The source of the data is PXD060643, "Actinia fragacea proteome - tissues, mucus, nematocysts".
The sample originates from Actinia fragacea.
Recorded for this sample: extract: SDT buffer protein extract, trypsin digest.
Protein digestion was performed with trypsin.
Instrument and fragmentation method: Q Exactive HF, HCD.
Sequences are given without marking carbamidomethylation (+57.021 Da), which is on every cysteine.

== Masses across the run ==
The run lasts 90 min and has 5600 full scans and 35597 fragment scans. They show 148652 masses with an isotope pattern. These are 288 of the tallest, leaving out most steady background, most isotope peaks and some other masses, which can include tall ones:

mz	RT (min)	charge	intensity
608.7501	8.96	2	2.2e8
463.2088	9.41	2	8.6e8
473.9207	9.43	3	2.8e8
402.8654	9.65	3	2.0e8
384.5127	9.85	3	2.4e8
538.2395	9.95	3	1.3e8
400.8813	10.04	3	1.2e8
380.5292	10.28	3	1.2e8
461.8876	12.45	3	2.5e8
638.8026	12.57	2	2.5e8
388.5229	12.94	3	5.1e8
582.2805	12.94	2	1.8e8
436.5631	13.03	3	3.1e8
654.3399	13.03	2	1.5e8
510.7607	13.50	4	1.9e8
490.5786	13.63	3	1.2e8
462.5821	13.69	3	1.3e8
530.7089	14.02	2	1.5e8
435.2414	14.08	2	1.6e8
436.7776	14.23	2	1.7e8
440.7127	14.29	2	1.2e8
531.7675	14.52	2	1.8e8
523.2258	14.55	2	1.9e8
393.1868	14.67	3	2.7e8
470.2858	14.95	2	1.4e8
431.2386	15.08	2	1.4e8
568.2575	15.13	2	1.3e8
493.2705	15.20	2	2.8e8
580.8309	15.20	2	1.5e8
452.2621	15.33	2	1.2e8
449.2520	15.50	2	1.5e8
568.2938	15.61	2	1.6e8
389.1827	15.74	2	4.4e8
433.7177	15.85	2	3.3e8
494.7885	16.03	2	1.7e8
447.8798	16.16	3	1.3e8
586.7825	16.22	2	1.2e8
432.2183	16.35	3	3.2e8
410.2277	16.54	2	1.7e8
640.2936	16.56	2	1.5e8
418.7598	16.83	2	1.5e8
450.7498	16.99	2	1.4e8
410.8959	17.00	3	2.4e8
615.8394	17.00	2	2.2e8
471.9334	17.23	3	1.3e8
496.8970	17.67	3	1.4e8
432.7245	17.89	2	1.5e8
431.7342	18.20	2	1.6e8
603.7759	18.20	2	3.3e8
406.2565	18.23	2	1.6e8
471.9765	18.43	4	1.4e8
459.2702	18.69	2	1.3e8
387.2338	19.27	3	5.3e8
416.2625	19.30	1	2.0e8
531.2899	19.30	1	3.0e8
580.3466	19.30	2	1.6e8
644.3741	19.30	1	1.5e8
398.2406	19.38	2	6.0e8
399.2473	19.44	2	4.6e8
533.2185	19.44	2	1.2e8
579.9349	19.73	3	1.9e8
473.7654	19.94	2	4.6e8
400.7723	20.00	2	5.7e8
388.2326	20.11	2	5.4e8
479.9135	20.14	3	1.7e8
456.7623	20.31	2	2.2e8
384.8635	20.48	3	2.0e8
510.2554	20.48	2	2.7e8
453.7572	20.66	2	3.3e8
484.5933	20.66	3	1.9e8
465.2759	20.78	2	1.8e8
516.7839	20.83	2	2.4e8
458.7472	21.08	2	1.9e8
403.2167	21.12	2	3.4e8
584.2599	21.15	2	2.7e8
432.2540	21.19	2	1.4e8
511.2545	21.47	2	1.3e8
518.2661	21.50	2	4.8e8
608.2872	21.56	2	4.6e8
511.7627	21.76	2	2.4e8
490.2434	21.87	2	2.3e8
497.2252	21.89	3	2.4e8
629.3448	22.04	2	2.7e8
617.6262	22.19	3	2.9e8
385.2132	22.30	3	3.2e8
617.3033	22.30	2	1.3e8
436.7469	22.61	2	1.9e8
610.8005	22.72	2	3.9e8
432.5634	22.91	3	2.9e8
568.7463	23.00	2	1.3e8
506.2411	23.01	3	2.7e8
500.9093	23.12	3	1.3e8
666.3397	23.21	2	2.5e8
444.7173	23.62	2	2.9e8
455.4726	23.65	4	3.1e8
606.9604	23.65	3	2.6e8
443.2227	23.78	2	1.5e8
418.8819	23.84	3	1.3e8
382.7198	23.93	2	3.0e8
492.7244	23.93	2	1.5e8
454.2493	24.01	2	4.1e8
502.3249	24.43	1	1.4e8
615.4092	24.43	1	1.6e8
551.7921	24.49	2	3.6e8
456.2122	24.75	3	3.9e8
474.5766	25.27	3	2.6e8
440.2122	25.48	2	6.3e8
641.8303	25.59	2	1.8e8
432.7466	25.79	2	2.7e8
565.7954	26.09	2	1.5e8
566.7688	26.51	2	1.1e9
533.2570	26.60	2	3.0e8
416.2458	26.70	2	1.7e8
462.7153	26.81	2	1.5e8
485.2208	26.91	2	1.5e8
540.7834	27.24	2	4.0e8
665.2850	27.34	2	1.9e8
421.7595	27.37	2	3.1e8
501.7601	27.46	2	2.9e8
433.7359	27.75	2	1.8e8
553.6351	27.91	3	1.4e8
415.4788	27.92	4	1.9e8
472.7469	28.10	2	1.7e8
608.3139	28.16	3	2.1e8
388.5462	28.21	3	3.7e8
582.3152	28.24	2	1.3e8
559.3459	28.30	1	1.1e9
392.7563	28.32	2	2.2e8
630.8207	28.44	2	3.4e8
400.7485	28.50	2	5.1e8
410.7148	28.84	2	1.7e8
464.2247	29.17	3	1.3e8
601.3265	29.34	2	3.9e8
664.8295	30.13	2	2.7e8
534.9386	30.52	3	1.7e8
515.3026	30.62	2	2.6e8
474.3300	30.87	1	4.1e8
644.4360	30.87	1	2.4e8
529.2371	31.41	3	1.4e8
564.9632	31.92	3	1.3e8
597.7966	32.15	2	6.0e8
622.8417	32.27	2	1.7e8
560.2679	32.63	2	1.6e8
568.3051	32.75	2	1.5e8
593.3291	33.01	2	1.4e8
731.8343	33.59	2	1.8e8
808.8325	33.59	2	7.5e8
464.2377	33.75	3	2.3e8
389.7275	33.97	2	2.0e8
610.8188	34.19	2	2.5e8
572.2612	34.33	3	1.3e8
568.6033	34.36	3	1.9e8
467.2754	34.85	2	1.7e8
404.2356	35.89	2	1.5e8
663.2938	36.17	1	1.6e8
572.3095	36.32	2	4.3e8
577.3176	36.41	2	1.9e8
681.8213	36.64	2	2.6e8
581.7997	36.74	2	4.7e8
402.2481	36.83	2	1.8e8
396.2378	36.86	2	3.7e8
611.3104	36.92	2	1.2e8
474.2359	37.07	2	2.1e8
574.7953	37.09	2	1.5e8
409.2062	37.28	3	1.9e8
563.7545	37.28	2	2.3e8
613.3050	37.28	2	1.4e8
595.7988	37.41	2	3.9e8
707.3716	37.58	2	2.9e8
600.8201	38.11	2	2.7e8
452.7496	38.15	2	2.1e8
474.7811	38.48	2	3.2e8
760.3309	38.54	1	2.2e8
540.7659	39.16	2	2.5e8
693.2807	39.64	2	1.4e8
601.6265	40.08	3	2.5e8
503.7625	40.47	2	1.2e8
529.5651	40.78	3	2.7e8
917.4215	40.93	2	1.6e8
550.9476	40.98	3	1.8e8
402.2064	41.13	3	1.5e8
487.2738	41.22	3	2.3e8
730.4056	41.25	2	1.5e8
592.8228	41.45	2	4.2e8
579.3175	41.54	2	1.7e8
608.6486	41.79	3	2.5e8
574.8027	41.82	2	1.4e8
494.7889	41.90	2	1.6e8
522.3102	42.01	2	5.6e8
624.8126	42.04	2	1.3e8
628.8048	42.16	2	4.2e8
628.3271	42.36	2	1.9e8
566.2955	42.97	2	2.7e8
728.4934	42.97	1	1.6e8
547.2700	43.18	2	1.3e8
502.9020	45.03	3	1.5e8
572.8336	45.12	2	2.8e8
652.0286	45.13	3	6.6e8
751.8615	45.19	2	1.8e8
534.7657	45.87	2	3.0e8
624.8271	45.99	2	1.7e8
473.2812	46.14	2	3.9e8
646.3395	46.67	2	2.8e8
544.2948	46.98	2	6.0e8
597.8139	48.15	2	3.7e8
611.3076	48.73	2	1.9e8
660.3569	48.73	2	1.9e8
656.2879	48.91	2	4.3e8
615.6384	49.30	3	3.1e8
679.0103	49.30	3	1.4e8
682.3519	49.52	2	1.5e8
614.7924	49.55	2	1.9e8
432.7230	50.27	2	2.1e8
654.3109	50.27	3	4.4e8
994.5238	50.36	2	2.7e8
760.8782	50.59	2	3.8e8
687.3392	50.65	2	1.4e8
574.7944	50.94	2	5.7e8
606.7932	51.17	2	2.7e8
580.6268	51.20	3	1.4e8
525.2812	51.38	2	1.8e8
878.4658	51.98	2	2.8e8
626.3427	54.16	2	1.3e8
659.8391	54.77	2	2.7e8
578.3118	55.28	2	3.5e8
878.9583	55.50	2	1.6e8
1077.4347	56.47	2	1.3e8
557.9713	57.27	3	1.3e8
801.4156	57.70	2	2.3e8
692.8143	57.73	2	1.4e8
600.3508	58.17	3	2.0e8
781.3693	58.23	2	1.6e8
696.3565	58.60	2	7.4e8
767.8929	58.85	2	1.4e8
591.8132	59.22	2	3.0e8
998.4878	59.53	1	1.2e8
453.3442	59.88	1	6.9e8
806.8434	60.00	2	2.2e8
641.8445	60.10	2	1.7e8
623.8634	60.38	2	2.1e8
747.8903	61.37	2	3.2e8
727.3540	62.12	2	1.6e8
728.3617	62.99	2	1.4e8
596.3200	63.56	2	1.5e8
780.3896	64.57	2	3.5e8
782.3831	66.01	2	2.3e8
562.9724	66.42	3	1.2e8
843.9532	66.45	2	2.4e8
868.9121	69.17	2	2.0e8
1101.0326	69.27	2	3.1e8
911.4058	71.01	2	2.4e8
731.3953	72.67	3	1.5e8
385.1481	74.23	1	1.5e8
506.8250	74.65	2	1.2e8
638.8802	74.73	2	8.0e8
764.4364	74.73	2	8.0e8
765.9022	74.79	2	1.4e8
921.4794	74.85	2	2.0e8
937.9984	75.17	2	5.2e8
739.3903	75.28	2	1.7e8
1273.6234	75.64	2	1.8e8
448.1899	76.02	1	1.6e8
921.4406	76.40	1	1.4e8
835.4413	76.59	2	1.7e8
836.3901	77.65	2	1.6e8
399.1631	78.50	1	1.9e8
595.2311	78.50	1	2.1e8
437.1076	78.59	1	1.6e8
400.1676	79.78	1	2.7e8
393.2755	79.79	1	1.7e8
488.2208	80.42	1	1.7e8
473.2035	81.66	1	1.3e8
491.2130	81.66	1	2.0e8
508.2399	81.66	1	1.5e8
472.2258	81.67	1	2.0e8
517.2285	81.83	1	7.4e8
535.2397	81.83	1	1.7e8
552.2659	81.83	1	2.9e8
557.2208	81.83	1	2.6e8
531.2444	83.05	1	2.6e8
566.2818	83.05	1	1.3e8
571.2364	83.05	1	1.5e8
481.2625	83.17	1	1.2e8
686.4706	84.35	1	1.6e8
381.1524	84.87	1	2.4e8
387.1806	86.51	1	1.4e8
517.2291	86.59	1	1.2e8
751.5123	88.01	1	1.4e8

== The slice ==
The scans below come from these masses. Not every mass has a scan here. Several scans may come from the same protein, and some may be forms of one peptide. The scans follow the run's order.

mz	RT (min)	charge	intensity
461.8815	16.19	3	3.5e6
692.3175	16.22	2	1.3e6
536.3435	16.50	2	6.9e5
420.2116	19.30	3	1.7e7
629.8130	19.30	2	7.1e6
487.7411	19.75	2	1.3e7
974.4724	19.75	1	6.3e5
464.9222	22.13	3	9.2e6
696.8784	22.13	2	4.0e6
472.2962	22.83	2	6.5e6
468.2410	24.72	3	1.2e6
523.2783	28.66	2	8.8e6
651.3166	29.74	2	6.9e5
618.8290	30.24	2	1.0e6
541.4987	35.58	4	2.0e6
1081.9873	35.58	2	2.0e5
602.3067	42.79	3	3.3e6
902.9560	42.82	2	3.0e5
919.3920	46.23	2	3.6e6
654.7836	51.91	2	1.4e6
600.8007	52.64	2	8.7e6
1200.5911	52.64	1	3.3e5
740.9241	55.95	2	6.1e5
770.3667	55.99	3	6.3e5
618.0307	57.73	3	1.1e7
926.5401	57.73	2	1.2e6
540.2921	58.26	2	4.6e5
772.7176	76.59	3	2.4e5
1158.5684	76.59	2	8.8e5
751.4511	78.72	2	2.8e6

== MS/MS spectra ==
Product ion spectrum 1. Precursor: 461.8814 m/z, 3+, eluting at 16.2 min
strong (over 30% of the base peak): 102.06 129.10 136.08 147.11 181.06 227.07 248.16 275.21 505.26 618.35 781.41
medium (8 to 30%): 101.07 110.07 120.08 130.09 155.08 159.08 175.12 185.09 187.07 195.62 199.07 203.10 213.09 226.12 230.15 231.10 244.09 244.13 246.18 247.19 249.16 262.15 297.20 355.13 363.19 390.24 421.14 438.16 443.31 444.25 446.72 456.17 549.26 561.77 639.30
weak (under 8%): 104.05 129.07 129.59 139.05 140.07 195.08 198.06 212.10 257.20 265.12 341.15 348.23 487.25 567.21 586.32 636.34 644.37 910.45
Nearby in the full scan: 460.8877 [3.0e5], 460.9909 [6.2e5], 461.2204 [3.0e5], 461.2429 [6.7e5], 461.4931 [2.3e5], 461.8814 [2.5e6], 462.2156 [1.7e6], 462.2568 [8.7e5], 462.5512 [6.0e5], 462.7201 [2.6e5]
Fragment matches: 147.11 is y1 | 275.21 is y2 | 390.24 is y3 | 195.62 is y3++ | 505.26 is y4 | 618.35 is y5 | 781.41 is y6 | 910.45 is y7 | 129.10 is y1-H2O | 130.09 is y1-NH3 | 257.20 is y2-H2O | 129.59 is y2-NH3++ | 487.25 is y4-H2O | 244.13 is y4-H2O++ | 446.72 is y7-H2O++ | 561.77 is y9-NH3++ | 227.07 is b2-H2O | 355.13 is b3-H2O | 456.17 is b4-H2O | 102.06 is a1 | 203.10 is internal TE-CO | 213.09 is internal TE-H2O | 231.10 is internal TE | 244.09 is internal DQ | 101.07 is immonium Q | 136.08 is immonium Y
Top candidate: EDQTEYLDDKK [0.99]
Source protein: Heat shock protein HSP 90-alpha-like (LOC116301725, A0A6P8IJR4, Actinia tenebrosa)

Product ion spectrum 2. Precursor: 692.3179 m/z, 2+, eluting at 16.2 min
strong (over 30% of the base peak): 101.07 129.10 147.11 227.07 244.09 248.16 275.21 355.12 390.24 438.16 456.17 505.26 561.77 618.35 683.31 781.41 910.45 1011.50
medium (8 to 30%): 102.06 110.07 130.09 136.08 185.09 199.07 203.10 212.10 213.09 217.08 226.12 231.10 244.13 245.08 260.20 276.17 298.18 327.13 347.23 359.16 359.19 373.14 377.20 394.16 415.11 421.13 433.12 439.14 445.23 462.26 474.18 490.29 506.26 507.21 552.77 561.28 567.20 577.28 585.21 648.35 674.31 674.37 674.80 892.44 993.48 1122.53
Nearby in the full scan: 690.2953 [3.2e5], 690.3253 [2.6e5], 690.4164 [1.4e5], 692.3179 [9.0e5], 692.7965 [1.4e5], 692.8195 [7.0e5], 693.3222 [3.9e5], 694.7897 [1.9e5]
Same neutral mass as scan 1, in a different charge state and at about the same time. Recurring here: that scan's y1, y2, y3, y4, y5, y6 and y7.
Fragment matches: 147.11 is y1 | 275.21 is y2 | 390.24 is y3 | 505.26 is y4 | 618.35 is y5 | 781.41 is y6 | 910.45 is y7 | 1011.50 is y8 | 506.26 is y8++ | 245.08 is b2 | 373.14 is b3 | 474.18 is b4 | 129.10 is y1-H2O | 130.09 is y1-NH3 | 892.44 is y7-H2O | 993.48 is y8-H2O | 1122.53 is y9-NH3 | 561.28 is y9-H2O++ | 561.77 is y9-NH3++ | 227.07 is b2-H2O | 355.12 is b3-H2O | 456.17 is b4-H2O | 585.21 is b5-H2O | 102.06 is a1 | 217.08 is a2 | 683.31 is p-H2O++ | 203.10 is internal TE-CO | 213.09 is internal TE-H2O | 231.10 is internal TE | 244.09 is internal DQ | 244.13 is internal DK | 359.16 is internal QTE | 394.16 is internal TEY | 507.21 is internal YLDD | 101.07 is immonium Q | 136.08 is immonium Y
Top candidate: EDQTEYLDDKK [0.99]
Source protein: Heat shock protein HSP 90-alpha-like (LOC116301725, A0A6P8IJR4, Actinia tenebrosa)

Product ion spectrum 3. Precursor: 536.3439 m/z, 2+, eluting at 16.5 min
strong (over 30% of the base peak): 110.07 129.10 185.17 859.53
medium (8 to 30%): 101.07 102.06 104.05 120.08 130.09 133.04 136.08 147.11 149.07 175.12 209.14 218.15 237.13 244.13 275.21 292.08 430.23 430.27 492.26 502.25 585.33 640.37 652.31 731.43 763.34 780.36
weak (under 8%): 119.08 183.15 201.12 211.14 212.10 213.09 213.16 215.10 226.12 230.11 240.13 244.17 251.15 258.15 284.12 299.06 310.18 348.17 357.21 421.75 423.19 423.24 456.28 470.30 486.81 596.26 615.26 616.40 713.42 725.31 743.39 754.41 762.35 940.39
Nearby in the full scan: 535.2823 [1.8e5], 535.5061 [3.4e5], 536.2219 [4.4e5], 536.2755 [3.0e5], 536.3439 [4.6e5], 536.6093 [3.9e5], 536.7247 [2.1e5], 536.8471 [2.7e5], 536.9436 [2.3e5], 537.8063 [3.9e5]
Fragment matches: 147.11 is y1 | 275.21 is y2 | 616.40 is y5 | 731.43 is y6 | 859.53 is y7 | 430.27 is y7++ | 486.81 is y8++ | 213.16 is b2 | 456.28 is b4 | 129.10 is y1-H2O | 130.09 is y1-NH3 | 713.42 is y6-H2O | 357.21 is y6-H2O++ | 421.75 is y7-NH3++ | 185.17 is a2 | 470.30 is internal IKDI
Top candidate: VIKDILDKK [0.98]
Source protein: Heat shock protein HSP 90-alpha-like (LOC116301725, A0A6P8IJR4, Actinia tenebrosa)

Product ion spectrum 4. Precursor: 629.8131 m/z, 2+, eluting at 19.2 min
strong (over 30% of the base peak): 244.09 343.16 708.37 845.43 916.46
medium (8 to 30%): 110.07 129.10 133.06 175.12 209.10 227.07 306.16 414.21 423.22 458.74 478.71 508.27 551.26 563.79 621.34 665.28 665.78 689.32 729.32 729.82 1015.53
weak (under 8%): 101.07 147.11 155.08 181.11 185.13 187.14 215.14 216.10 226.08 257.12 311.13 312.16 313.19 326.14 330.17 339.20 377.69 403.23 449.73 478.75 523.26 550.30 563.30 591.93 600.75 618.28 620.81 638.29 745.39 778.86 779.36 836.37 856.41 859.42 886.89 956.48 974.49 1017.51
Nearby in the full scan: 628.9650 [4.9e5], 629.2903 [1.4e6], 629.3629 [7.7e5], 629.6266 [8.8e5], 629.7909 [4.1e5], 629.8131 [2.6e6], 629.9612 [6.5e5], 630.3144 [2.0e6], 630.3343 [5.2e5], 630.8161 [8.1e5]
Fragment matches: 175.12 is y1 | 403.23 is y3 | 550.30 is y4 | 621.34 is y5 | 708.37 is y6 | 845.43 is y7 | 423.22 is y7++ | 916.46 is y8 | 458.74 is y8++ | 1015.53 is y9 | 508.27 is y9++ | 244.09 is b2 | 343.16 is b3 | 551.26 is b5 | 638.29 is b6 | 414.21 is y7-H2O++ | 449.73 is y8-H2O++ | 563.30 is y10-H2O++ | 563.79 is y10-NH3++ | 226.08 is b2-H2O | 227.07 is b2-NH3 | 326.14 is b3-NH3 | 311.13 is b6-NH3++ | 216.10 is a2 | 523.26 is a5 | 620.81 is p-H2O++ | 181.11 is internal AH-CO | 209.10 is internal AH | 101.07 is immonium Q | 110.07 is immonium H
Top candidate: DQVAHSAFVER [0.99]
Source protein: Heat shock protein HSP 90-alpha-like (LOC116301725, A0A6P8IJR4, Actinia tenebrosa)

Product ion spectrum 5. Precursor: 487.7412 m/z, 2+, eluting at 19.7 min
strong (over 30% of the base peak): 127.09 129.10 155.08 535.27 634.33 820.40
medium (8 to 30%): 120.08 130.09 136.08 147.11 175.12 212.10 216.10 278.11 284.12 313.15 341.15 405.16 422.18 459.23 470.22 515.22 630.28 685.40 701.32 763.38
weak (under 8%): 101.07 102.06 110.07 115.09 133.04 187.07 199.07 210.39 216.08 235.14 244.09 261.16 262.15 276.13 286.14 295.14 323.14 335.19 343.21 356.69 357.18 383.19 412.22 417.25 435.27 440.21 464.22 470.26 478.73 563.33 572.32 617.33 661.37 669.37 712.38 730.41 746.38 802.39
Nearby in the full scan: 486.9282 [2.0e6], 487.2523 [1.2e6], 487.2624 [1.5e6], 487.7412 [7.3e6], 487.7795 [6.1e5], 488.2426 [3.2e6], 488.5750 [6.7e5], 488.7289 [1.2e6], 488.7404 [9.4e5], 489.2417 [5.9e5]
Fragment matches: 175.12 is y1 | 262.15 is y2 | 422.18 is y3 | 535.27 is y4 | 634.33 is y5 | 763.38 is y6 | 820.40 is y7 | 459.23 is y8++ | 155.08 is b2 | 212.10 is b3 | 341.15 is b4 | 440.21 is b5 | 405.16 is y3-NH3 | 802.39 is y7-H2O | 323.14 is b4-H2O | 127.09 is a2 | 313.15 is a4 | 412.22 is a5 | 478.73 is p-H2O++ | 187.07 is internal GE | 284.12 is internal PGE | 286.14 is internal GEV | 383.19 is internal PGEV | 102.06 is immonium E | 133.04 is immonium C(cam)
Top candidate: GPGEVLCSR [0.99]
Source protein: Protein/nucleic acid deglycase DJ-1-like (LOC116308103, A0A6P8J3W3, Actinia tenebrosa)

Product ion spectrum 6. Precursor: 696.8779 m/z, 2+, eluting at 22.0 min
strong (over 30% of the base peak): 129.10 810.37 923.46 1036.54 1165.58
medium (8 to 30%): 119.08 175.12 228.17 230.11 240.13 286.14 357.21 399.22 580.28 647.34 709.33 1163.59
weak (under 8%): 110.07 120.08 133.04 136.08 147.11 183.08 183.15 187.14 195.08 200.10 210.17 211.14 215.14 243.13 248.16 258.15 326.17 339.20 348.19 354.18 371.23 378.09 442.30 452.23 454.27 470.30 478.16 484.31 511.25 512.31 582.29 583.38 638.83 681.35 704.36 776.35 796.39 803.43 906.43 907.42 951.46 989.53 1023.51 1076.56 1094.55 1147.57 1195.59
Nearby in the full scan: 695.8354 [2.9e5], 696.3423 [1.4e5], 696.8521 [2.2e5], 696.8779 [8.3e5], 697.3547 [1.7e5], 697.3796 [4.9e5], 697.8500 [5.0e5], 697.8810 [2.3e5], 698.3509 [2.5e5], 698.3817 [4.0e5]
Fragment matches: 175.12 is y1 | 452.23 is y3 | 580.28 is y4 | 709.33 is y5 | 810.37 is y6 | 923.46 is y7 | 1036.54 is y8 | 1165.58 is y9 | 647.34 is y10++ | 228.17 is b2 | 357.21 is b3 | 470.30 is b4 | 583.38 is b5 | 906.43 is y7-NH3 | 1147.57 is y9-H2O | 638.83 is y10-NH3++ | 211.14 is b2-NH3 | 339.20 is b3-H2O | 442.30 is a4 | 187.14 is internal LT-CO | 215.14 is internal LT | 240.13 is internal KE-H2O | 243.13 is internal EI | 258.15 is internal KE | 371.23 is internal KEI | 484.31 is internal KEIL | 136.08 is immonium Y
Top candidate: VKEILTEQYNR [0.99]
Source protein: Protein/nucleic acid deglycase DJ-1-like (LOC116308103, A0A6P8J3W3, Actinia tenebrosa)

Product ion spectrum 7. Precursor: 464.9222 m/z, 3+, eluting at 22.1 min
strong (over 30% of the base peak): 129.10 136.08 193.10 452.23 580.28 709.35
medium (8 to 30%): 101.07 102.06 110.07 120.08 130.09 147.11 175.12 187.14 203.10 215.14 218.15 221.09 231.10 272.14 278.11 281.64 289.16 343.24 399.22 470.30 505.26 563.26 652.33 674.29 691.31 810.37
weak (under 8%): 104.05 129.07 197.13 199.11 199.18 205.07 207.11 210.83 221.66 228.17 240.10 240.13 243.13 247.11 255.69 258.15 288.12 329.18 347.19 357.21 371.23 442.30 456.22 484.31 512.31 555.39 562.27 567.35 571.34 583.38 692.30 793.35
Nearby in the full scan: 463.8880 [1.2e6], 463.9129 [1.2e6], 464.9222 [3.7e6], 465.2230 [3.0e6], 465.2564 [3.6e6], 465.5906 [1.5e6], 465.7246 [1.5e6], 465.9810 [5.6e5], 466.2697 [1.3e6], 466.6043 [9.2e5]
Same neutral mass as scan 6, at another charge and at about the same time. The peaks in common include that scan's b2, b3, b4, b5, y1, y3, y4 and y6.
Fragment matches: 175.12 is y1 | 289.16 is y2 | 452.23 is y3 | 580.28 is y4 | 810.37 is y6 | 228.17 is b2 | 357.21 is b3 | 470.30 is b4 | 583.38 is b5 | 272.14 is y2-NH3 | 562.27 is y4-H2O | 563.26 is y4-NH3 | 691.31 is y5-H2O | 692.30 is y5-NH3 | 793.35 is y6-NH3 | 442.30 is a4 | 555.39 is a5 | 371.23 is internal KEI | 484.31 is internal KEIL | 101.07 is immonium Q | 102.06 is immonium E | 136.08 is immonium Y
Top candidate: VKEILTEQYNR [0.99]
Source protein: Protein/nucleic acid deglycase DJ-1-like (LOC116308103, A0A6P8J3W3, Actinia tenebrosa)
Further peaks fit a co-eluting peptide: GYGFSAEAK/2 at m/z 465.22, with 147.11 is y1 | 218.15 is y2 | 221.09 is b2 | 278.11 is b3 | 347.19 is y3 | 505.26 is y5 | 652.33 is y6 | 709.35 is y7

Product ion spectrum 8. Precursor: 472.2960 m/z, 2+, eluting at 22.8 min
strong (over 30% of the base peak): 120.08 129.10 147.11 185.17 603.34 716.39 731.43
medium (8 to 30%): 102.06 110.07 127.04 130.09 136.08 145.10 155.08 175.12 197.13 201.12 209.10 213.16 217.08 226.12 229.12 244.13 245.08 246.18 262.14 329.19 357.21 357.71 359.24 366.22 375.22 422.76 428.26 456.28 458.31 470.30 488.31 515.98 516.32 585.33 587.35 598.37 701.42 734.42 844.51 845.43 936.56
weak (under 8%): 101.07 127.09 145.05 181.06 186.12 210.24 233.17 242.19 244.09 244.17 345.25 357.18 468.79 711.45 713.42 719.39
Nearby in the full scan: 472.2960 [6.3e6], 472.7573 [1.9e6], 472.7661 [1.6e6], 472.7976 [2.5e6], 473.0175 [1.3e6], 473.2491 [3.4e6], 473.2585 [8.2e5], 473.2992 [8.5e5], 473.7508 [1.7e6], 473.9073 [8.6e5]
Compared with scan 3, this peptide measures about 128.10 Da lighter. Recurring here: that scan's b2, b4 and y1. Moved by the same mass, divided by the ion's charge: scan 3's y5 to 488.31 (y4 here), y6 to 603.34 (y5 here), y7 to 731.43 (y6 here), y7++ to 366.22 (y6++ here), y8++ to 422.76 (y7++ here).
Fragment matches: 147.11 is y1 | 262.14 is y2 | 375.22 is y3 | 488.31 is y4 | 603.34 is y5 | 731.43 is y6 | 366.22 is y6++ | 844.51 is y7 | 422.76 is y7++ | 213.16 is b2 | 456.28 is b4 | 129.10 is y1-H2O | 130.09 is y1-NH3 | 244.13 is y2-H2O | 357.21 is y3-H2O | 470.30 is y4-H2O | 585.33 is y5-H2O | 713.42 is y6-H2O | 357.71 is y6-NH3++ | 185.17 is a2 | 201.12 is internal DI-CO | 229.12 is internal DI | 242.19 is internal IK
Top candidate: VIKDILDK [0.99]
Source protein: Heat shock protein HSP 90-alpha-like (LOC116301725, A0A6P8IJR4, Actinia tenebrosa)

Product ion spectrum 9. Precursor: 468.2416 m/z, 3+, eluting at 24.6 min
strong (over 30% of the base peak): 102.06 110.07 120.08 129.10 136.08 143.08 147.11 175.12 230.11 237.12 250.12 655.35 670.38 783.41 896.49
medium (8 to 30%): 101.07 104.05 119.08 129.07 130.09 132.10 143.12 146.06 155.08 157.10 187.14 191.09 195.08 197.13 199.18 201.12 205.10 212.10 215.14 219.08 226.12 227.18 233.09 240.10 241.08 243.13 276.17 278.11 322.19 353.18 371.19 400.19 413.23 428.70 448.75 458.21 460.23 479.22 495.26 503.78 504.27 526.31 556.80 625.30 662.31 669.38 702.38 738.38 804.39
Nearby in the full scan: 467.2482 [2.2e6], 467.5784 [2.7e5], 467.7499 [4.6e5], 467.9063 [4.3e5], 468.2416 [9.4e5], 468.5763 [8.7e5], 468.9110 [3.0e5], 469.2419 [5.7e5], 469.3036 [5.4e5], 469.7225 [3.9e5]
Fragment matches: 175.12 is y1 | 276.17 is y2 | 413.23 is y3 | 526.31 is y4 | 655.35 is y5 | 783.41 is y6 | 896.49 is y7 | 448.75 is y7++ | 278.11 is b2 | 503.78 is y8-H2O++ | 504.27 is y8-NH3++ | 250.12 is a2 | 353.18 is internal LQE-H2O | 371.19 is internal LQE | 101.07 is immonium Q | 102.06 is immonium E | 110.07 is immonium H | 136.08 is immonium Y
Top candidate: NYTQLQELHTR [0.99]
Source protein: Glutathione peroxidase (LOC116303299, A0A6P8IP98, Actinia tenebrosa)

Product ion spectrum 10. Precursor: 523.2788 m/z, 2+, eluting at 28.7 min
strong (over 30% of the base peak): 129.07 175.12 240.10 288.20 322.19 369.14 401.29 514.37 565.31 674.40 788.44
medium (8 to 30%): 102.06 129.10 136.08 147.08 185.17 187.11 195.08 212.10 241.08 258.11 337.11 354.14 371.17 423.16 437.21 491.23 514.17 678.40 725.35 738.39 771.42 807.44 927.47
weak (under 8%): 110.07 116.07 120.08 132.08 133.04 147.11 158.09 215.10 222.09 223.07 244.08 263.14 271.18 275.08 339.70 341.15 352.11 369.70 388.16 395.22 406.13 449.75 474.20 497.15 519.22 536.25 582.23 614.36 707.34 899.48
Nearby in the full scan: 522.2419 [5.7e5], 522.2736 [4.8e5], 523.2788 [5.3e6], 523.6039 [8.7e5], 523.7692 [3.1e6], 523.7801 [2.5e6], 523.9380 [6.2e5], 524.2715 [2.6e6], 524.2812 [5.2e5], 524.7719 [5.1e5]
Fragment matches: 175.12 is y1 | 288.20 is y2 | 401.29 is y3 | 514.37 is y4 | 674.40 is y5 | 788.44 is y6 | 258.11 is b2 | 158.09 is y1-NH3 | 271.18 is y2-NH3 | 771.42 is y6-NH3 | 899.48 is y7-NH3 | 240.10 is b2-H2O | 241.08 is b2-NH3 | 354.14 is b3-H2O | 514.17 is b4-H2O | 102.06 is a1 | 275.08 is internal NC | 388.16 is internal NCL | 133.04 is immonium C(cam)
Top candidate: EQNCLIIR [0.98]
Source protein: Heat shock protein HSP 90-alpha-like (LOC116301725, A0A6P8IJR4, Actinia tenebrosa)

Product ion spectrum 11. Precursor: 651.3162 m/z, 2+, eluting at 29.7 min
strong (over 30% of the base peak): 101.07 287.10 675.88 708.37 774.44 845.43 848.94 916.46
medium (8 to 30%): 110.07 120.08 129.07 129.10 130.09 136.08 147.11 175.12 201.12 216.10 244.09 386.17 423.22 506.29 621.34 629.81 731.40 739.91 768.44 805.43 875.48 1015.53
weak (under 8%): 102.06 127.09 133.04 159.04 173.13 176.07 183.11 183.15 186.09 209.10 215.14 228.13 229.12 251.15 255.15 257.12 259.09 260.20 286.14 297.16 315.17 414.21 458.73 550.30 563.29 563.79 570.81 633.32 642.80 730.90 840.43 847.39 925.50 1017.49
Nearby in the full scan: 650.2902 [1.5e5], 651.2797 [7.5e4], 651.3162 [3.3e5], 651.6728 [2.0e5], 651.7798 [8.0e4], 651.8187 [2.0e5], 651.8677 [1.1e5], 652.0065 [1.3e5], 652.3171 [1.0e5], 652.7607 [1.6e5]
Relative to scan 4, this peptide measures about 43.01 Da heavier. Recurring here: scan 4's y4, y5, y6, y7, y7++, y8, y8++ and y9. Moved by the same mass: scan 4's b2 to 287.10, b3 to 386.17.
Fragment matches: 175.12 is y1 | 550.30 is y4 | 621.34 is y5 | 708.37 is y6 | 845.43 is y7 | 423.22 is y7++ | 916.46 is y8 | 458.73 is y8++ | 1015.53 is y9 | 159.04 is b1 | 287.10 is b2 | 386.17 is b3 | 414.21 is y7-H2O++ | 563.29 is y10-H2O++ | 563.79 is y10-NH3++ | 642.80 is p-NH3++ | 101.07 is immonium Q | 102.06 is immonium E | 110.07 is immonium H | 120.08 is immonium F
Top candidate: [Carbamyl]-DQVAHSAFVER [0.85]
Source protein: Heat shock protein HSP 90-alpha-like (LOC116301725, A0A6P8IJR4, Actinia tenebrosa)

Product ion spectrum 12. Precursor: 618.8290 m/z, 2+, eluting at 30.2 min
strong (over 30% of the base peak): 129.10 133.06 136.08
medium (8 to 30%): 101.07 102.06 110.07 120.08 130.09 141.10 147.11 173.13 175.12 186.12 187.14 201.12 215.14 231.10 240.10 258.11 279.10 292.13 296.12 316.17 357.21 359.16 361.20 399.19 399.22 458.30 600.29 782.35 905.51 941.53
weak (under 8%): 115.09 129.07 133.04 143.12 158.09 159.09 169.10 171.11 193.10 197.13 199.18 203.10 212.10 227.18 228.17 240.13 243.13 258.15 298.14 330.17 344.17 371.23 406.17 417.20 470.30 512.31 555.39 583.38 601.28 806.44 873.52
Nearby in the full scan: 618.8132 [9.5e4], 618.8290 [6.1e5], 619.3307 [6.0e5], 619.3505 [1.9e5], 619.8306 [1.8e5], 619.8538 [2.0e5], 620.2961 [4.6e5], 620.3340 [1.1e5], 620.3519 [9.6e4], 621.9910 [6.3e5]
Against scan 6, the neutral mass is about 156.10 Da lighter. Shared peaks include scan 6's b2, b3, b4 and b5. Shifted by that mass: scan 6's y3 to 296.12 (y2 here).
Fragment matches: 133.06 is y1 | 296.12 is y2 | 228.17 is b2 | 357.21 is b3 | 470.30 is b4 | 583.38 is b5 | 941.53 is b8 | 279.10 is y2-NH3 | 406.17 is y3-H2O | 555.39 is a5 | 359.16 is internal TEQ | 371.23 is internal KEI | 101.07 is immonium Q | 102.06 is immonium E | 136.08 is immonium Y
Top candidate: VKEILTEQYN [0.99]
Source protein: Protein/nucleic acid deglycase DJ-1-like (LOC116308103, A0A6P8J3W3, Actinia tenebrosa)

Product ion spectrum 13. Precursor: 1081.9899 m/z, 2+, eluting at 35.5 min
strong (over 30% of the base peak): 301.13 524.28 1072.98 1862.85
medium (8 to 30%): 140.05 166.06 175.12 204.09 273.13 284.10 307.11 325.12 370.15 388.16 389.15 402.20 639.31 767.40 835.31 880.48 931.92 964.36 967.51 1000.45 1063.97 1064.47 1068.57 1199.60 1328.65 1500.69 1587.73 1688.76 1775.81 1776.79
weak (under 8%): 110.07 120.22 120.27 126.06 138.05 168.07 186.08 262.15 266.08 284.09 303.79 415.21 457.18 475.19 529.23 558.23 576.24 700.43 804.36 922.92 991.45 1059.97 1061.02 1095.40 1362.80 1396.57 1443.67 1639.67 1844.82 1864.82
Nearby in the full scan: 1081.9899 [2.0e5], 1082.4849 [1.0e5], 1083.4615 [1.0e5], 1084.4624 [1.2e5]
Fragment matches: 175.12 is y1 | 262.15 is y2 | 524.28 is y4 | 639.31 is y5 | 767.40 is y6 | 880.48 is y7 | 967.51 is y8 | 1068.57 is y9 | 1199.60 is y10 | 1328.65 is y11 | 1443.67 is y12 | 1500.69 is y13 | 1587.73 is y14 | 1688.76 is y15 | 1775.81 is y16 | 1862.85 is y17 | 931.92 is y17++ | 1000.45 is y18++ | 301.13 is b2 | 388.16 is b3 | 475.19 is b4 | 576.24 is b5 | 835.31 is b8 | 964.36 is b9 | 1095.40 is b10 | 1396.57 is b13 | 1639.67 is b15 | 1844.82 is y17-H2O | 922.92 is y17-H2O++ | 991.45 is y18-H2O++ | 370.15 is b3-H2O | 457.18 is b4-H2O | 558.23 is b5-H2O | 273.13 is a2 | 1072.98 is p-H2O++ | 110.07 is immonium H
Top candidate: YHSSTSGDEMTSLKDYVSR [0.99]
Source protein: Heat shock protein HSP 90-alpha-like (LOC116301725, A0A6P8IJR4, Actinia tenebrosa)

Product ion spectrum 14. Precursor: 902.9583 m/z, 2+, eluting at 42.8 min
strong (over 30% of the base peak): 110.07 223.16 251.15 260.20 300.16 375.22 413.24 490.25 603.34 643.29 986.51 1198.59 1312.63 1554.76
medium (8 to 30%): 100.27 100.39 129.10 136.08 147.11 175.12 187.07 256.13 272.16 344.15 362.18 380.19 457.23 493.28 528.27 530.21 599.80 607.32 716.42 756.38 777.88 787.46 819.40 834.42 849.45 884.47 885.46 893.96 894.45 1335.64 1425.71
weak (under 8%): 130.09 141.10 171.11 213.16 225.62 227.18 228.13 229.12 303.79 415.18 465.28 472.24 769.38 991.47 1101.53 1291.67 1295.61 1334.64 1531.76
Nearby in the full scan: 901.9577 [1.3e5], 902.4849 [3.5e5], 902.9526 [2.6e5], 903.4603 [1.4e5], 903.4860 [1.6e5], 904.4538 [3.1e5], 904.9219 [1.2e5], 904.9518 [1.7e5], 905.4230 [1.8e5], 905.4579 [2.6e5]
Fragment matches: 175.12 is y1 | 849.45 is y7 | 986.51 is y8 | 1101.53 is y9 | 1198.59 is y10 | 599.80 is y10++ | 1312.63 is y11 | 1425.71 is y12 | 1554.76 is y13 | 777.88 is y13++ | 834.42 is y14++ | 251.15 is b2 | 380.19 is b3 | 493.28 is b4 | 607.32 is b5 | 819.40 is b7 | 1295.61 is y11-NH3 | 769.38 is y13-NH3++ | 362.18 is b3-H2O | 223.16 is a2 | 465.28 is a4 | 893.96 is p-H2O++ | 894.45 is p-NH3++ | 228.13 is internal IN | 110.07 is immonium H
Top candidate: HLEINPDHSIMETLR [0.99]
Source protein: Heat shock protein HSP 90-alpha-like (LOC116301725, A0A6P8IJR4, Actinia tenebrosa)

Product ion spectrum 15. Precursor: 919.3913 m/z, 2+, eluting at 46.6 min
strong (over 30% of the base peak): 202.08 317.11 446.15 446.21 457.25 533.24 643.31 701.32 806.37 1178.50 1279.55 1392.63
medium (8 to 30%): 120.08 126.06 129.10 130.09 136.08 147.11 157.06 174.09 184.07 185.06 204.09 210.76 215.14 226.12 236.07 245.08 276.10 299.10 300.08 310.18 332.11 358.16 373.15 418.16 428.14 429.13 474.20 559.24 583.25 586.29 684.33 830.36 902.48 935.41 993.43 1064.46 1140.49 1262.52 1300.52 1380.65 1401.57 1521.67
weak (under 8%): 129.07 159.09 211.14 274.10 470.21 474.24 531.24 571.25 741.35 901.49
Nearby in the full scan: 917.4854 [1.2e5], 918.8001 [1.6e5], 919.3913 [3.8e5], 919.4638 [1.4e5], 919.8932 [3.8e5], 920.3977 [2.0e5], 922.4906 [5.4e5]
Fragment matches: 147.11 is y1 | 310.18 is y2 | 457.25 is y3 | 586.29 is y4 | 643.31 is y5 | 806.37 is y6 | 935.41 is y7 | 1064.46 is y8 | 1178.50 is y9 | 1279.55 is y10 | 1392.63 is y11 | 1521.67 is y12 | 202.08 is b2 | 317.11 is b3 | 446.15 is b4 | 559.24 is b5 | 129.10 is y1-H2O | 130.09 is y1-NH3 | 1262.52 is y10-NH3 | 184.07 is b2-H2O | 185.06 is b2-NH3 | 299.10 is b3-H2O | 300.08 is b3-NH3 | 428.14 is b4-H2O | 429.13 is b4-NH3 | 174.09 is a2 | 418.16 is a4 | 531.24 is a5 | 215.14 is internal IT | 245.08 is internal DE | 332.11 is internal SDE | 358.16 is internal DEI | 120.08 is immonium F | 136.08 is immonium Y
Top candidate: NSDEITNEEYGEFYK [0.99]
Source protein: Heat shock protein HSP 90-alpha-like (LOC116301725, A0A6P8IJR4, Actinia tenebrosa)
Further peaks fit a co-eluting peptide: DGTYTCFYEPQDEGR/2 at m/z 919.37, with 274.10 is b3 | 701.32 is y6 | 830.36 is y7 | 993.43 is y8 | 1140.49 is y9 | 1300.52 is y10 | 1401.57 is y11

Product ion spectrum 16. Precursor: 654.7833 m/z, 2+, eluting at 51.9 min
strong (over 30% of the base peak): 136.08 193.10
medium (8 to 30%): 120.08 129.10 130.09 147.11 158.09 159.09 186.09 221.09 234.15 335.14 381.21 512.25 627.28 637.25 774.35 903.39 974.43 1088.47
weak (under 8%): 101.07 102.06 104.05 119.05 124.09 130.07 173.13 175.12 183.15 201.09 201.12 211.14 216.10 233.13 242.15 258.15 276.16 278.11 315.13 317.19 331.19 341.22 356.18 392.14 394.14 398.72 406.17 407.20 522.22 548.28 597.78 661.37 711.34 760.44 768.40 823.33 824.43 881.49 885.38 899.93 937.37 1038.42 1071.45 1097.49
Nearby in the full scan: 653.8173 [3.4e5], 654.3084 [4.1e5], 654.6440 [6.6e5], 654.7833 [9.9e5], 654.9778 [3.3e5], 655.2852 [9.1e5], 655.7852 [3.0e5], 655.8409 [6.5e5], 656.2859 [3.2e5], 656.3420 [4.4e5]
Fragment matches: 147.11 is y1 | 234.15 is y2 | 381.21 is y3 | 512.25 is y4 | 627.28 is y5 | 774.35 is y6 | 903.39 is y7 | 974.43 is y8 | 1088.47 is y9 | 221.09 is b2 | 335.14 is b3 | 406.17 is b4 | 129.10 is y1-H2O | 130.09 is y1-NH3 | 885.38 is y7-H2O | 1071.45 is y9-NH3 | 193.10 is a2 | 158.09 is internal NA-CO | 186.09 is internal NA | 201.09 is internal AE | 278.11 is internal YN | 315.13 is internal NAE | 392.14 is internal EFD | 394.14 is internal FDM | 102.06 is immonium E | 104.05 is immonium M | 120.08 is immonium F | 136.08 is immonium Y
Top candidate: GYNAEFDMFSK [0.99]
Source protein: Glutathione peroxidase (LOC116303299, A0A6P8IP98, Actinia tenebrosa)

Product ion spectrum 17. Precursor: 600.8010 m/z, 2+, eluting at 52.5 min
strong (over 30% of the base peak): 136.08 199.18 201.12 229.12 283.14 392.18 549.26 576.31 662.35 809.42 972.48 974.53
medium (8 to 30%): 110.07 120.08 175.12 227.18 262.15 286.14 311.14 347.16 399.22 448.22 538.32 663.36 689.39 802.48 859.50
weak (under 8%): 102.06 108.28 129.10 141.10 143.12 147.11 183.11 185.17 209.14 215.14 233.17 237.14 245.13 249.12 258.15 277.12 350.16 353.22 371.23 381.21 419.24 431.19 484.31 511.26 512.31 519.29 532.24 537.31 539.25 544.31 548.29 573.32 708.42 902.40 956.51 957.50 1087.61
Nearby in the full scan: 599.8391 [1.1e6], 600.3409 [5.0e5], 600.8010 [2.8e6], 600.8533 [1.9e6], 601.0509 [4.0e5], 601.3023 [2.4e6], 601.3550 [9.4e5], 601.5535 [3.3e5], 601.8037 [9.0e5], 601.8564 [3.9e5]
Fragment matches: 175.12 is y1 | 262.15 is y2 | 448.22 is y4 | 549.26 is y5 | 662.35 is y6 | 809.42 is y7 | 972.48 is y8 | 229.12 is b2 | 392.18 is b3 | 539.25 is b4 | 245.13 is y2-NH3 | 431.19 is y4-NH3 | 532.24 is y5-NH3 | 201.12 is a2 | 511.26 is a4 | 215.14 is internal IT | 283.14 is internal YF-CO | 311.14 is internal YF | 102.06 is immonium E | 120.08 is immonium F | 136.08 is immonium Y
Top candidate: DIYFITGESR [0.99]
Source protein: Heat shock protein HSP 90-alpha-like (LOC116301725, A0A6P8IJR4, Actinia tenebrosa)

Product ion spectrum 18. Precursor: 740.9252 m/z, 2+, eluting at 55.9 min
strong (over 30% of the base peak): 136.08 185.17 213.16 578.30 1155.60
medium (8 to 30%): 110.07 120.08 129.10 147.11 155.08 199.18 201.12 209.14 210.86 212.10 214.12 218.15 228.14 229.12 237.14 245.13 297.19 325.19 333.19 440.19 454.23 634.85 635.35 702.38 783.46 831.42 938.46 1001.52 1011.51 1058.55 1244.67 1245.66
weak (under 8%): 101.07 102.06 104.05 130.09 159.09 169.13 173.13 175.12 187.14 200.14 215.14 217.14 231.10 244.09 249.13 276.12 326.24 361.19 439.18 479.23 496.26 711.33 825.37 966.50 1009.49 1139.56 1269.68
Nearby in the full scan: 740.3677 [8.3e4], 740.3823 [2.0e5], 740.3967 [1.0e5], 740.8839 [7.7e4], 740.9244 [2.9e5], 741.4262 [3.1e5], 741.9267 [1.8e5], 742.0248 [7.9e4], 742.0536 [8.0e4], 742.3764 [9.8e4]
Fragment matches: 147.11 is y1 | 218.15 is y2 | 702.38 is y7 | 831.42 is y8 | 1001.52 is y10 | 1058.55 is y11 | 1155.60 is y12 | 578.30 is y12++ | 634.85 is y13++ | 213.16 is b2 | 326.24 is b3 | 129.10 is y1-H2O | 130.09 is y1-NH3 | 200.14 is y2-H2O | 201.12 is y2-NH3 | 185.17 is a2 | 155.08 is internal PG | 212.10 is internal PGG | 228.14 is internal NL | 244.09 is internal EN | 325.19 is internal LPGG | 454.23 is internal PGGLE | 102.06 is immonium E | 635.35 is y13++ M+1
Top candidate: VILPGGLEGAENLAK [0.99]
Source protein: Protein/nucleic acid deglycase DJ-1-like (LOC116308103, A0A6P8J3W3, Actinia tenebrosa)

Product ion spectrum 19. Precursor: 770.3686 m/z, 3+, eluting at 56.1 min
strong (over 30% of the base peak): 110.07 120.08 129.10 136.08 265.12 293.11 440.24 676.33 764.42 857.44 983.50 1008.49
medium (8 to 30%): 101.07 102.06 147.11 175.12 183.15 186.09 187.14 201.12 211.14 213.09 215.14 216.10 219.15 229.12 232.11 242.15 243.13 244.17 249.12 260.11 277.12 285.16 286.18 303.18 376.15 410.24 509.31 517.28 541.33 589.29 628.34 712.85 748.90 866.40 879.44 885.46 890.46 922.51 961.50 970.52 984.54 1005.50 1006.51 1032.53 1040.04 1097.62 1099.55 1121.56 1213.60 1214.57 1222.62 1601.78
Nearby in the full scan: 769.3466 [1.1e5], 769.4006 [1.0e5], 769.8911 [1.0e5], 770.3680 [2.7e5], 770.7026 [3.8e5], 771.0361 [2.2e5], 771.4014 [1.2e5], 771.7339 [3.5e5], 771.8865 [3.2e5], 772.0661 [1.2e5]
Fragment matches: 175.12 is y1 | 303.18 is y3 | 440.24 is y4 | 764.42 is y7 | 879.44 is y8 | 1008.49 is y9 | 1121.56 is y10 | 1222.62 is y11 | 866.40 is y16++ | 293.11 is b2 | 376.15 is b3-H2O | 265.12 is a2 | 286.18 is internal TAL | 101.07 is immonium Q | 102.06 is immonium E | 110.07 is immonium H | 120.08 is immonium F | 136.08 is immonium Y
Top candidate: YETALMSSGFTLEDPQVHAGR [0.99]
Source protein: Heat shock protein HSP 90-alpha-like (LOC116301725, A0A6P8IJR4, Actinia tenebrosa)

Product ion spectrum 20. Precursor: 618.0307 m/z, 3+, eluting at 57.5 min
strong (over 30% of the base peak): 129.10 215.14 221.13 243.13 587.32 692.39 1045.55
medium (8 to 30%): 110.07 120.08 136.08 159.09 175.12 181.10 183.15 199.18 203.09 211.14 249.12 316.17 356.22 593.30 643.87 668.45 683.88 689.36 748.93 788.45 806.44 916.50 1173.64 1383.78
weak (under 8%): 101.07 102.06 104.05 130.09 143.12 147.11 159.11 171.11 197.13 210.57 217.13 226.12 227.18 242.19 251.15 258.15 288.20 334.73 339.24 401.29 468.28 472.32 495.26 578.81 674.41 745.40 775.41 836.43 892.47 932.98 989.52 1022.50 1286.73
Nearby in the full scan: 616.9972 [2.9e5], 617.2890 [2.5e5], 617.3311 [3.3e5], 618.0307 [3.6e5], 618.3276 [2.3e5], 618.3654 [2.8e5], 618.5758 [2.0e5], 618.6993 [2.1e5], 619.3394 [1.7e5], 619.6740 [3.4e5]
Relative to scan 10, this peptide measures about 806.53 Da heavier. Shared peaks include scan 10's y1, y2, y3 and y6.
Fragment matches: 175.12 is y1 | 288.20 is y2 | 401.29 is y3 | 788.45 is y6 | 916.50 is y7 | 1045.55 is y8 | 1173.64 is y9 | 587.32 is y9++ | 1286.73 is y10 | 643.87 is y10++ | 1383.78 is y11 | 692.39 is y11++ | 748.93 is y12++ | 243.13 is b2 | 356.22 is b3 | 578.81 is y9-NH3++ | 683.88 is y11-NH3++ | 215.14 is a2 | 183.15 is internal IP-CO | 199.18 is internal II-CO | 211.14 is internal IP | 227.18 is internal II | 242.19 is internal LK | 258.15 is internal KE | 339.24 is internal PLK | 468.28 is internal PLKE | 101.07 is immonium Q | 102.06 is immonium E
Top candidate: IEIIPLKEQNCLIIR [0.99]
Source protein: Heat shock protein HSP 90-alpha-like (LOC116301725, A0A6P8IJR4, Actinia tenebrosa)

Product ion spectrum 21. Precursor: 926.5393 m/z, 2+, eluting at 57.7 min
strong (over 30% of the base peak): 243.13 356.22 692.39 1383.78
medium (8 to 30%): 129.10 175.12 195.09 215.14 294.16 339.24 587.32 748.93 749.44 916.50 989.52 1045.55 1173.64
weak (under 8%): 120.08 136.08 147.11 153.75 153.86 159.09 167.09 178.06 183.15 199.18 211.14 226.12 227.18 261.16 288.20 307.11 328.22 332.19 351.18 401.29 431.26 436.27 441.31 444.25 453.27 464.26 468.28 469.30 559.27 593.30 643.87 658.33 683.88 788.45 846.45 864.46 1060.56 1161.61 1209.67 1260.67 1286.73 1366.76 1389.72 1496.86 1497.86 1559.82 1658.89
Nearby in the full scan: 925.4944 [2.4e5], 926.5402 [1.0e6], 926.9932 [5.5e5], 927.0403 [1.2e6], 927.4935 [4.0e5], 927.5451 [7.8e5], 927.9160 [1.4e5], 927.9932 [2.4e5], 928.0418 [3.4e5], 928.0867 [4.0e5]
The same neutral mass as scan 20, at another charge and at about the same time. Shared peaks include that scan's y8, y9, y9++, y10, y10++, y11, y11++ and y12++.
Fragment matches: 175.12 is y1 | 288.20 is y2 | 401.29 is y3 | 788.45 is y6 | 916.50 is y7 | 1045.55 is y8 | 1173.64 is y9 | 587.32 is y9++ | 1286.73 is y10 | 643.87 is y10++ | 1383.78 is y11 | 692.39 is y11++ | 1496.86 is y12 | 748.93 is y12++ | 243.13 is b2 | 356.22 is b3 | 469.30 is b4 | 1366.76 is y11-NH3 | 683.88 is y11-NH3++ | 215.14 is a2 | 328.22 is a3 | 441.31 is a4 | 183.15 is internal IP-CO | 199.18 is internal II-CO | 211.14 is internal IP | 227.18 is internal II | 339.24 is internal PLK | 453.27 is internal EIIP | 468.28 is internal PLKE | 749.44 is y12++ M+1 | 1497.86 is y12 M+1
Top candidate: IEIIPLKEQNCLIIR [0.99]
Source protein: Heat shock protein HSP 90-alpha-like (LOC116301725, A0A6P8IJR4, Actinia tenebrosa)

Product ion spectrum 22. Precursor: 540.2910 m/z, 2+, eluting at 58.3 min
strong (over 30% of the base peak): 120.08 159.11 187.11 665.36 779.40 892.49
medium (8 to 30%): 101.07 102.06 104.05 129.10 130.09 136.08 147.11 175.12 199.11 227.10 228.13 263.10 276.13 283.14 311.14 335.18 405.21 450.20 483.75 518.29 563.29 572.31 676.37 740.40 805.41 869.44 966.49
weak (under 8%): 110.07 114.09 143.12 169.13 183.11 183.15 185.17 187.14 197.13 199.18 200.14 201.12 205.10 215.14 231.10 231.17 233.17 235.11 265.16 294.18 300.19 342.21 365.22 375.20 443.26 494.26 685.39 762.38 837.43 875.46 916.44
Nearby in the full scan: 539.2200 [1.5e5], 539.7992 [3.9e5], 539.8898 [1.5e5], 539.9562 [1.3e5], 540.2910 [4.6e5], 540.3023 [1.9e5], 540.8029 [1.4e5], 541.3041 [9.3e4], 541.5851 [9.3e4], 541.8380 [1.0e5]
Fragment matches: 147.11 is y1 | 294.18 is y2 | 365.22 is y3 | 494.26 is y4 | 740.40 is y6 | 869.44 is y7 | 966.49 is y8 | 483.75 is y8++ | 129.10 is y1-H2O | 130.09 is y1-NH3 | 183.15 is a2 | 102.06 is immonium E | 120.08 is immonium F
Top candidate: LPEFVEAFK [0.99]
Source protein: Uncharacterized protein LOC116288820 (LOC116288820, A0A6P8H8G8, Actinia tenebrosa)

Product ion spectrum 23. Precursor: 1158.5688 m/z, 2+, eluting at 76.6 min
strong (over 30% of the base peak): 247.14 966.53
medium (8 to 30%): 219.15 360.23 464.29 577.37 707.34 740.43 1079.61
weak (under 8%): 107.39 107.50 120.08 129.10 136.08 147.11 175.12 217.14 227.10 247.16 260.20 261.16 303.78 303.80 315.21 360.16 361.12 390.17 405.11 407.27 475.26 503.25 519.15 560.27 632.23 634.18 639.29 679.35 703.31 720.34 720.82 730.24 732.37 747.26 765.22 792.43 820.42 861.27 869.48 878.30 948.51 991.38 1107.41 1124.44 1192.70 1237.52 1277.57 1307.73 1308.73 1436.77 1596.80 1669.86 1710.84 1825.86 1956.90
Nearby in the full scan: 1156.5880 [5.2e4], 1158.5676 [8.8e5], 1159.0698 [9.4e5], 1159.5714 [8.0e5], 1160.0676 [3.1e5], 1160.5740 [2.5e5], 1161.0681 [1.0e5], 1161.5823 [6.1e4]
Fragment matches: 147.11 is y1 | 260.20 is y2 | 407.27 is y3 | 464.29 is y4 | 577.37 is y5 | 740.43 is y6 | 869.48 is y7 | 966.53 is y8 | 1079.61 is y9 | 1192.70 is y10 | 1307.73 is y11 | 1436.77 is y12 | 1596.80 is y13 | 1710.84 is y14 | 1825.86 is y15 | 1956.90 is y16 | 247.14 is b2 | 360.23 is b3 | 720.34 is b6 | 1124.44 is b9 | 1237.52 is b10 | 129.10 is y1-H2O | 948.51 is y8-H2O | 703.31 is b6-NH3 | 1107.41 is b9-NH3 | 219.15 is a2 | 227.10 is internal PE | 261.16 is internal FI | 360.16 is internal IMD | 361.12 is internal MDN | 390.17 is internal PEY | 405.11 is internal CED | 503.25 is internal IPEY | 519.15 is internal DNCE | 560.27 is internal PEYLG | 707.34 is internal PEYLGF | 120.08 is immonium F | 136.08 is immonium Y | 1308.73 is y11 M+1
Top candidate: VFIMDNCEDLIPEYLGFIK [0.99]
Source protein: Heat shock protein HSP 90-alpha-like (LOC116301725, A0A6P8IJR4, Actinia tenebrosa)

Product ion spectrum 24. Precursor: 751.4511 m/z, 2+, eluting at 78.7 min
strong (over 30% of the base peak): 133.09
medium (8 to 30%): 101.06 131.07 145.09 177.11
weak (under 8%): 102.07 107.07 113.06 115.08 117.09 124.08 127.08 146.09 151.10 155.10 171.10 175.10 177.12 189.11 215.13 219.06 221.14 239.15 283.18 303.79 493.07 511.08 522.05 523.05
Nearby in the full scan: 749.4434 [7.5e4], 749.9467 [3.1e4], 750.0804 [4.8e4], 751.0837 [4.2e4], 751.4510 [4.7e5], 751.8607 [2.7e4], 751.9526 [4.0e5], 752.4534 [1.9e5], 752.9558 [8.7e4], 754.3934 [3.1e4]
Fragment matches: none made
Top candidate: none found

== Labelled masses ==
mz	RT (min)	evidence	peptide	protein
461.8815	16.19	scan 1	EDQTEYLDDKK	Heat shock protein HSP 90-alpha-like (A0A6P8IJR4)
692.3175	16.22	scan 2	EDQTEYLDDKK	Heat shock protein HSP 90-alpha-like (A0A6P8IJR4)
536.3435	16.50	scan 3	VIKDILDKK	Heat shock protein HSP 90-alpha-like (A0A6P8IJR4)
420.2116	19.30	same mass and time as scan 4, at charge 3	DQVAHSAFVER	Heat shock protein HSP 90-alpha-like (A0A6P8IJR4)
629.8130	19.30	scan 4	DQVAHSAFVER	Heat shock protein HSP 90-alpha-like (A0A6P8IJR4)
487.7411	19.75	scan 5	GPGEVLCSR	Protein/nucleic acid deglycase DJ-1-like (A0A6P8J3W3)
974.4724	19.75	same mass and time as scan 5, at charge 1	GPGEVLCSR	Protein/nucleic acid deglycase DJ-1-like (A0A6P8J3W3)
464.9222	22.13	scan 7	VKEILTEQYNR	Protein/nucleic acid deglycase DJ-1-like (A0A6P8J3W3)
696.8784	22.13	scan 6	VKEILTEQYNR	Protein/nucleic acid deglycase DJ-1-like (A0A6P8J3W3)
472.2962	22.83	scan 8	VIKDILDK	Heat shock protein HSP 90-alpha-like (A0A6P8IJR4)
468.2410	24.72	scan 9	NYTQLQELHTR	Glutathione peroxidase (A0A6P8IP98)
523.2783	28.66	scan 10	EQNCLIIR	Heat shock protein HSP 90-alpha-like (A0A6P8IJR4)
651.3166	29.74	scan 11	[Carbamyl]-DQVAHSAFVER	Heat shock protein HSP 90-alpha-like (A0A6P8IJR4)
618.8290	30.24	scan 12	VKEILTEQYN	Protein/nucleic acid deglycase DJ-1-like (A0A6P8J3W3)
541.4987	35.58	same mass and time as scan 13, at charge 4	YHSSTSGDEMTSLKDYVSR	Heat shock protein HSP 90-alpha-like (A0A6P8IJR4)
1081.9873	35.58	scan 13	YHSSTSGDEMTSLKDYVSR	Heat shock protein HSP 90-alpha-like (A0A6P8IJR4)
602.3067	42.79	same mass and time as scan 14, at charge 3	HLEINPDHSIMETLR	Heat shock protein HSP 90-alpha-like (A0A6P8IJR4)
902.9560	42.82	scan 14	HLEINPDHSIMETLR	Heat shock protein HSP 90-alpha-like (A0A6P8IJR4)
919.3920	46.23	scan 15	NSDEITNEEYGEFYK	Heat shock protein HSP 90-alpha-like (A0A6P8IJR4)
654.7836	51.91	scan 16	GYNAEFDMFSK	Glutathione peroxidase (A0A6P8IP98)
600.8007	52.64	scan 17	DIYFITGESR	Heat shock protein HSP 90-alpha-like (A0A6P8IJR4)
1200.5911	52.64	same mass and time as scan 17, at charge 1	DIYFITGESR	Heat shock protein HSP 90-alpha-like (A0A6P8IJR4)
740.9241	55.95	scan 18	VILPGGLEGAENLAK	Protein/nucleic acid deglycase DJ-1-like (A0A6P8J3W3)
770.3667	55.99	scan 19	YETALMSSGFTLEDPQVHAGR	Heat shock protein HSP 90-alpha-like (A0A6P8IJR4)
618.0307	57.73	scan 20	IEIIPLKEQNCLIIR	Heat shock protein HSP 90-alpha-like (A0A6P8IJR4)
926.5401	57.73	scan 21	IEIIPLKEQNCLIIR	Heat shock protein HSP 90-alpha-like (A0A6P8IJR4)
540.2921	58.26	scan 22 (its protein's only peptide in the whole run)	LPEFVEAFK	Uncharacterized protein LOC116288820 (A0A6P8H8G8) (rests on one peptide)
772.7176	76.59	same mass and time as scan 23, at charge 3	VFIMDNCEDLIPEYLGFIK	Heat shock protein HSP 90-alpha-like (A0A6P8IJR4)
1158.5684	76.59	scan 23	VFIMDNCEDLIPEYLGFIK	Heat shock protein HSP 90-alpha-like (A0A6P8IJR4)
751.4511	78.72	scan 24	unlabelled	-

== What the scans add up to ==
- Scans 1, 2, 3, 4, 8, 10, 11, 13, 14, 15, 17, 19, 20, 21 and 23: 12 peptides of Heat shock protein HSP 90-alpha-like (LOC116301725, A0A6P8IJR4, Actinia tenebrosa). These scans cover residues 77-91, 191-201, 294-308, 362-380, 459-477, 484-504, 568-576, 627-641 and 661-681 of its 728 residues.
- Scans 5, 6, 7, 12 and 18: 4 peptides of Protein/nucleic acid deglycase DJ-1-like (LOC116308103, A0A6P8J3W3, Actinia tenebrosa). These scans cover residues 42-50, 72-86 and 90-100 of its 188 residues.
- Scans 9 and 16: 2 peptides of Glutathione peroxidase (LOC116303299, A0A6P8IP98, Actinia tenebrosa). These scans cover residues 91-101 and 134-144 of its 209 residues.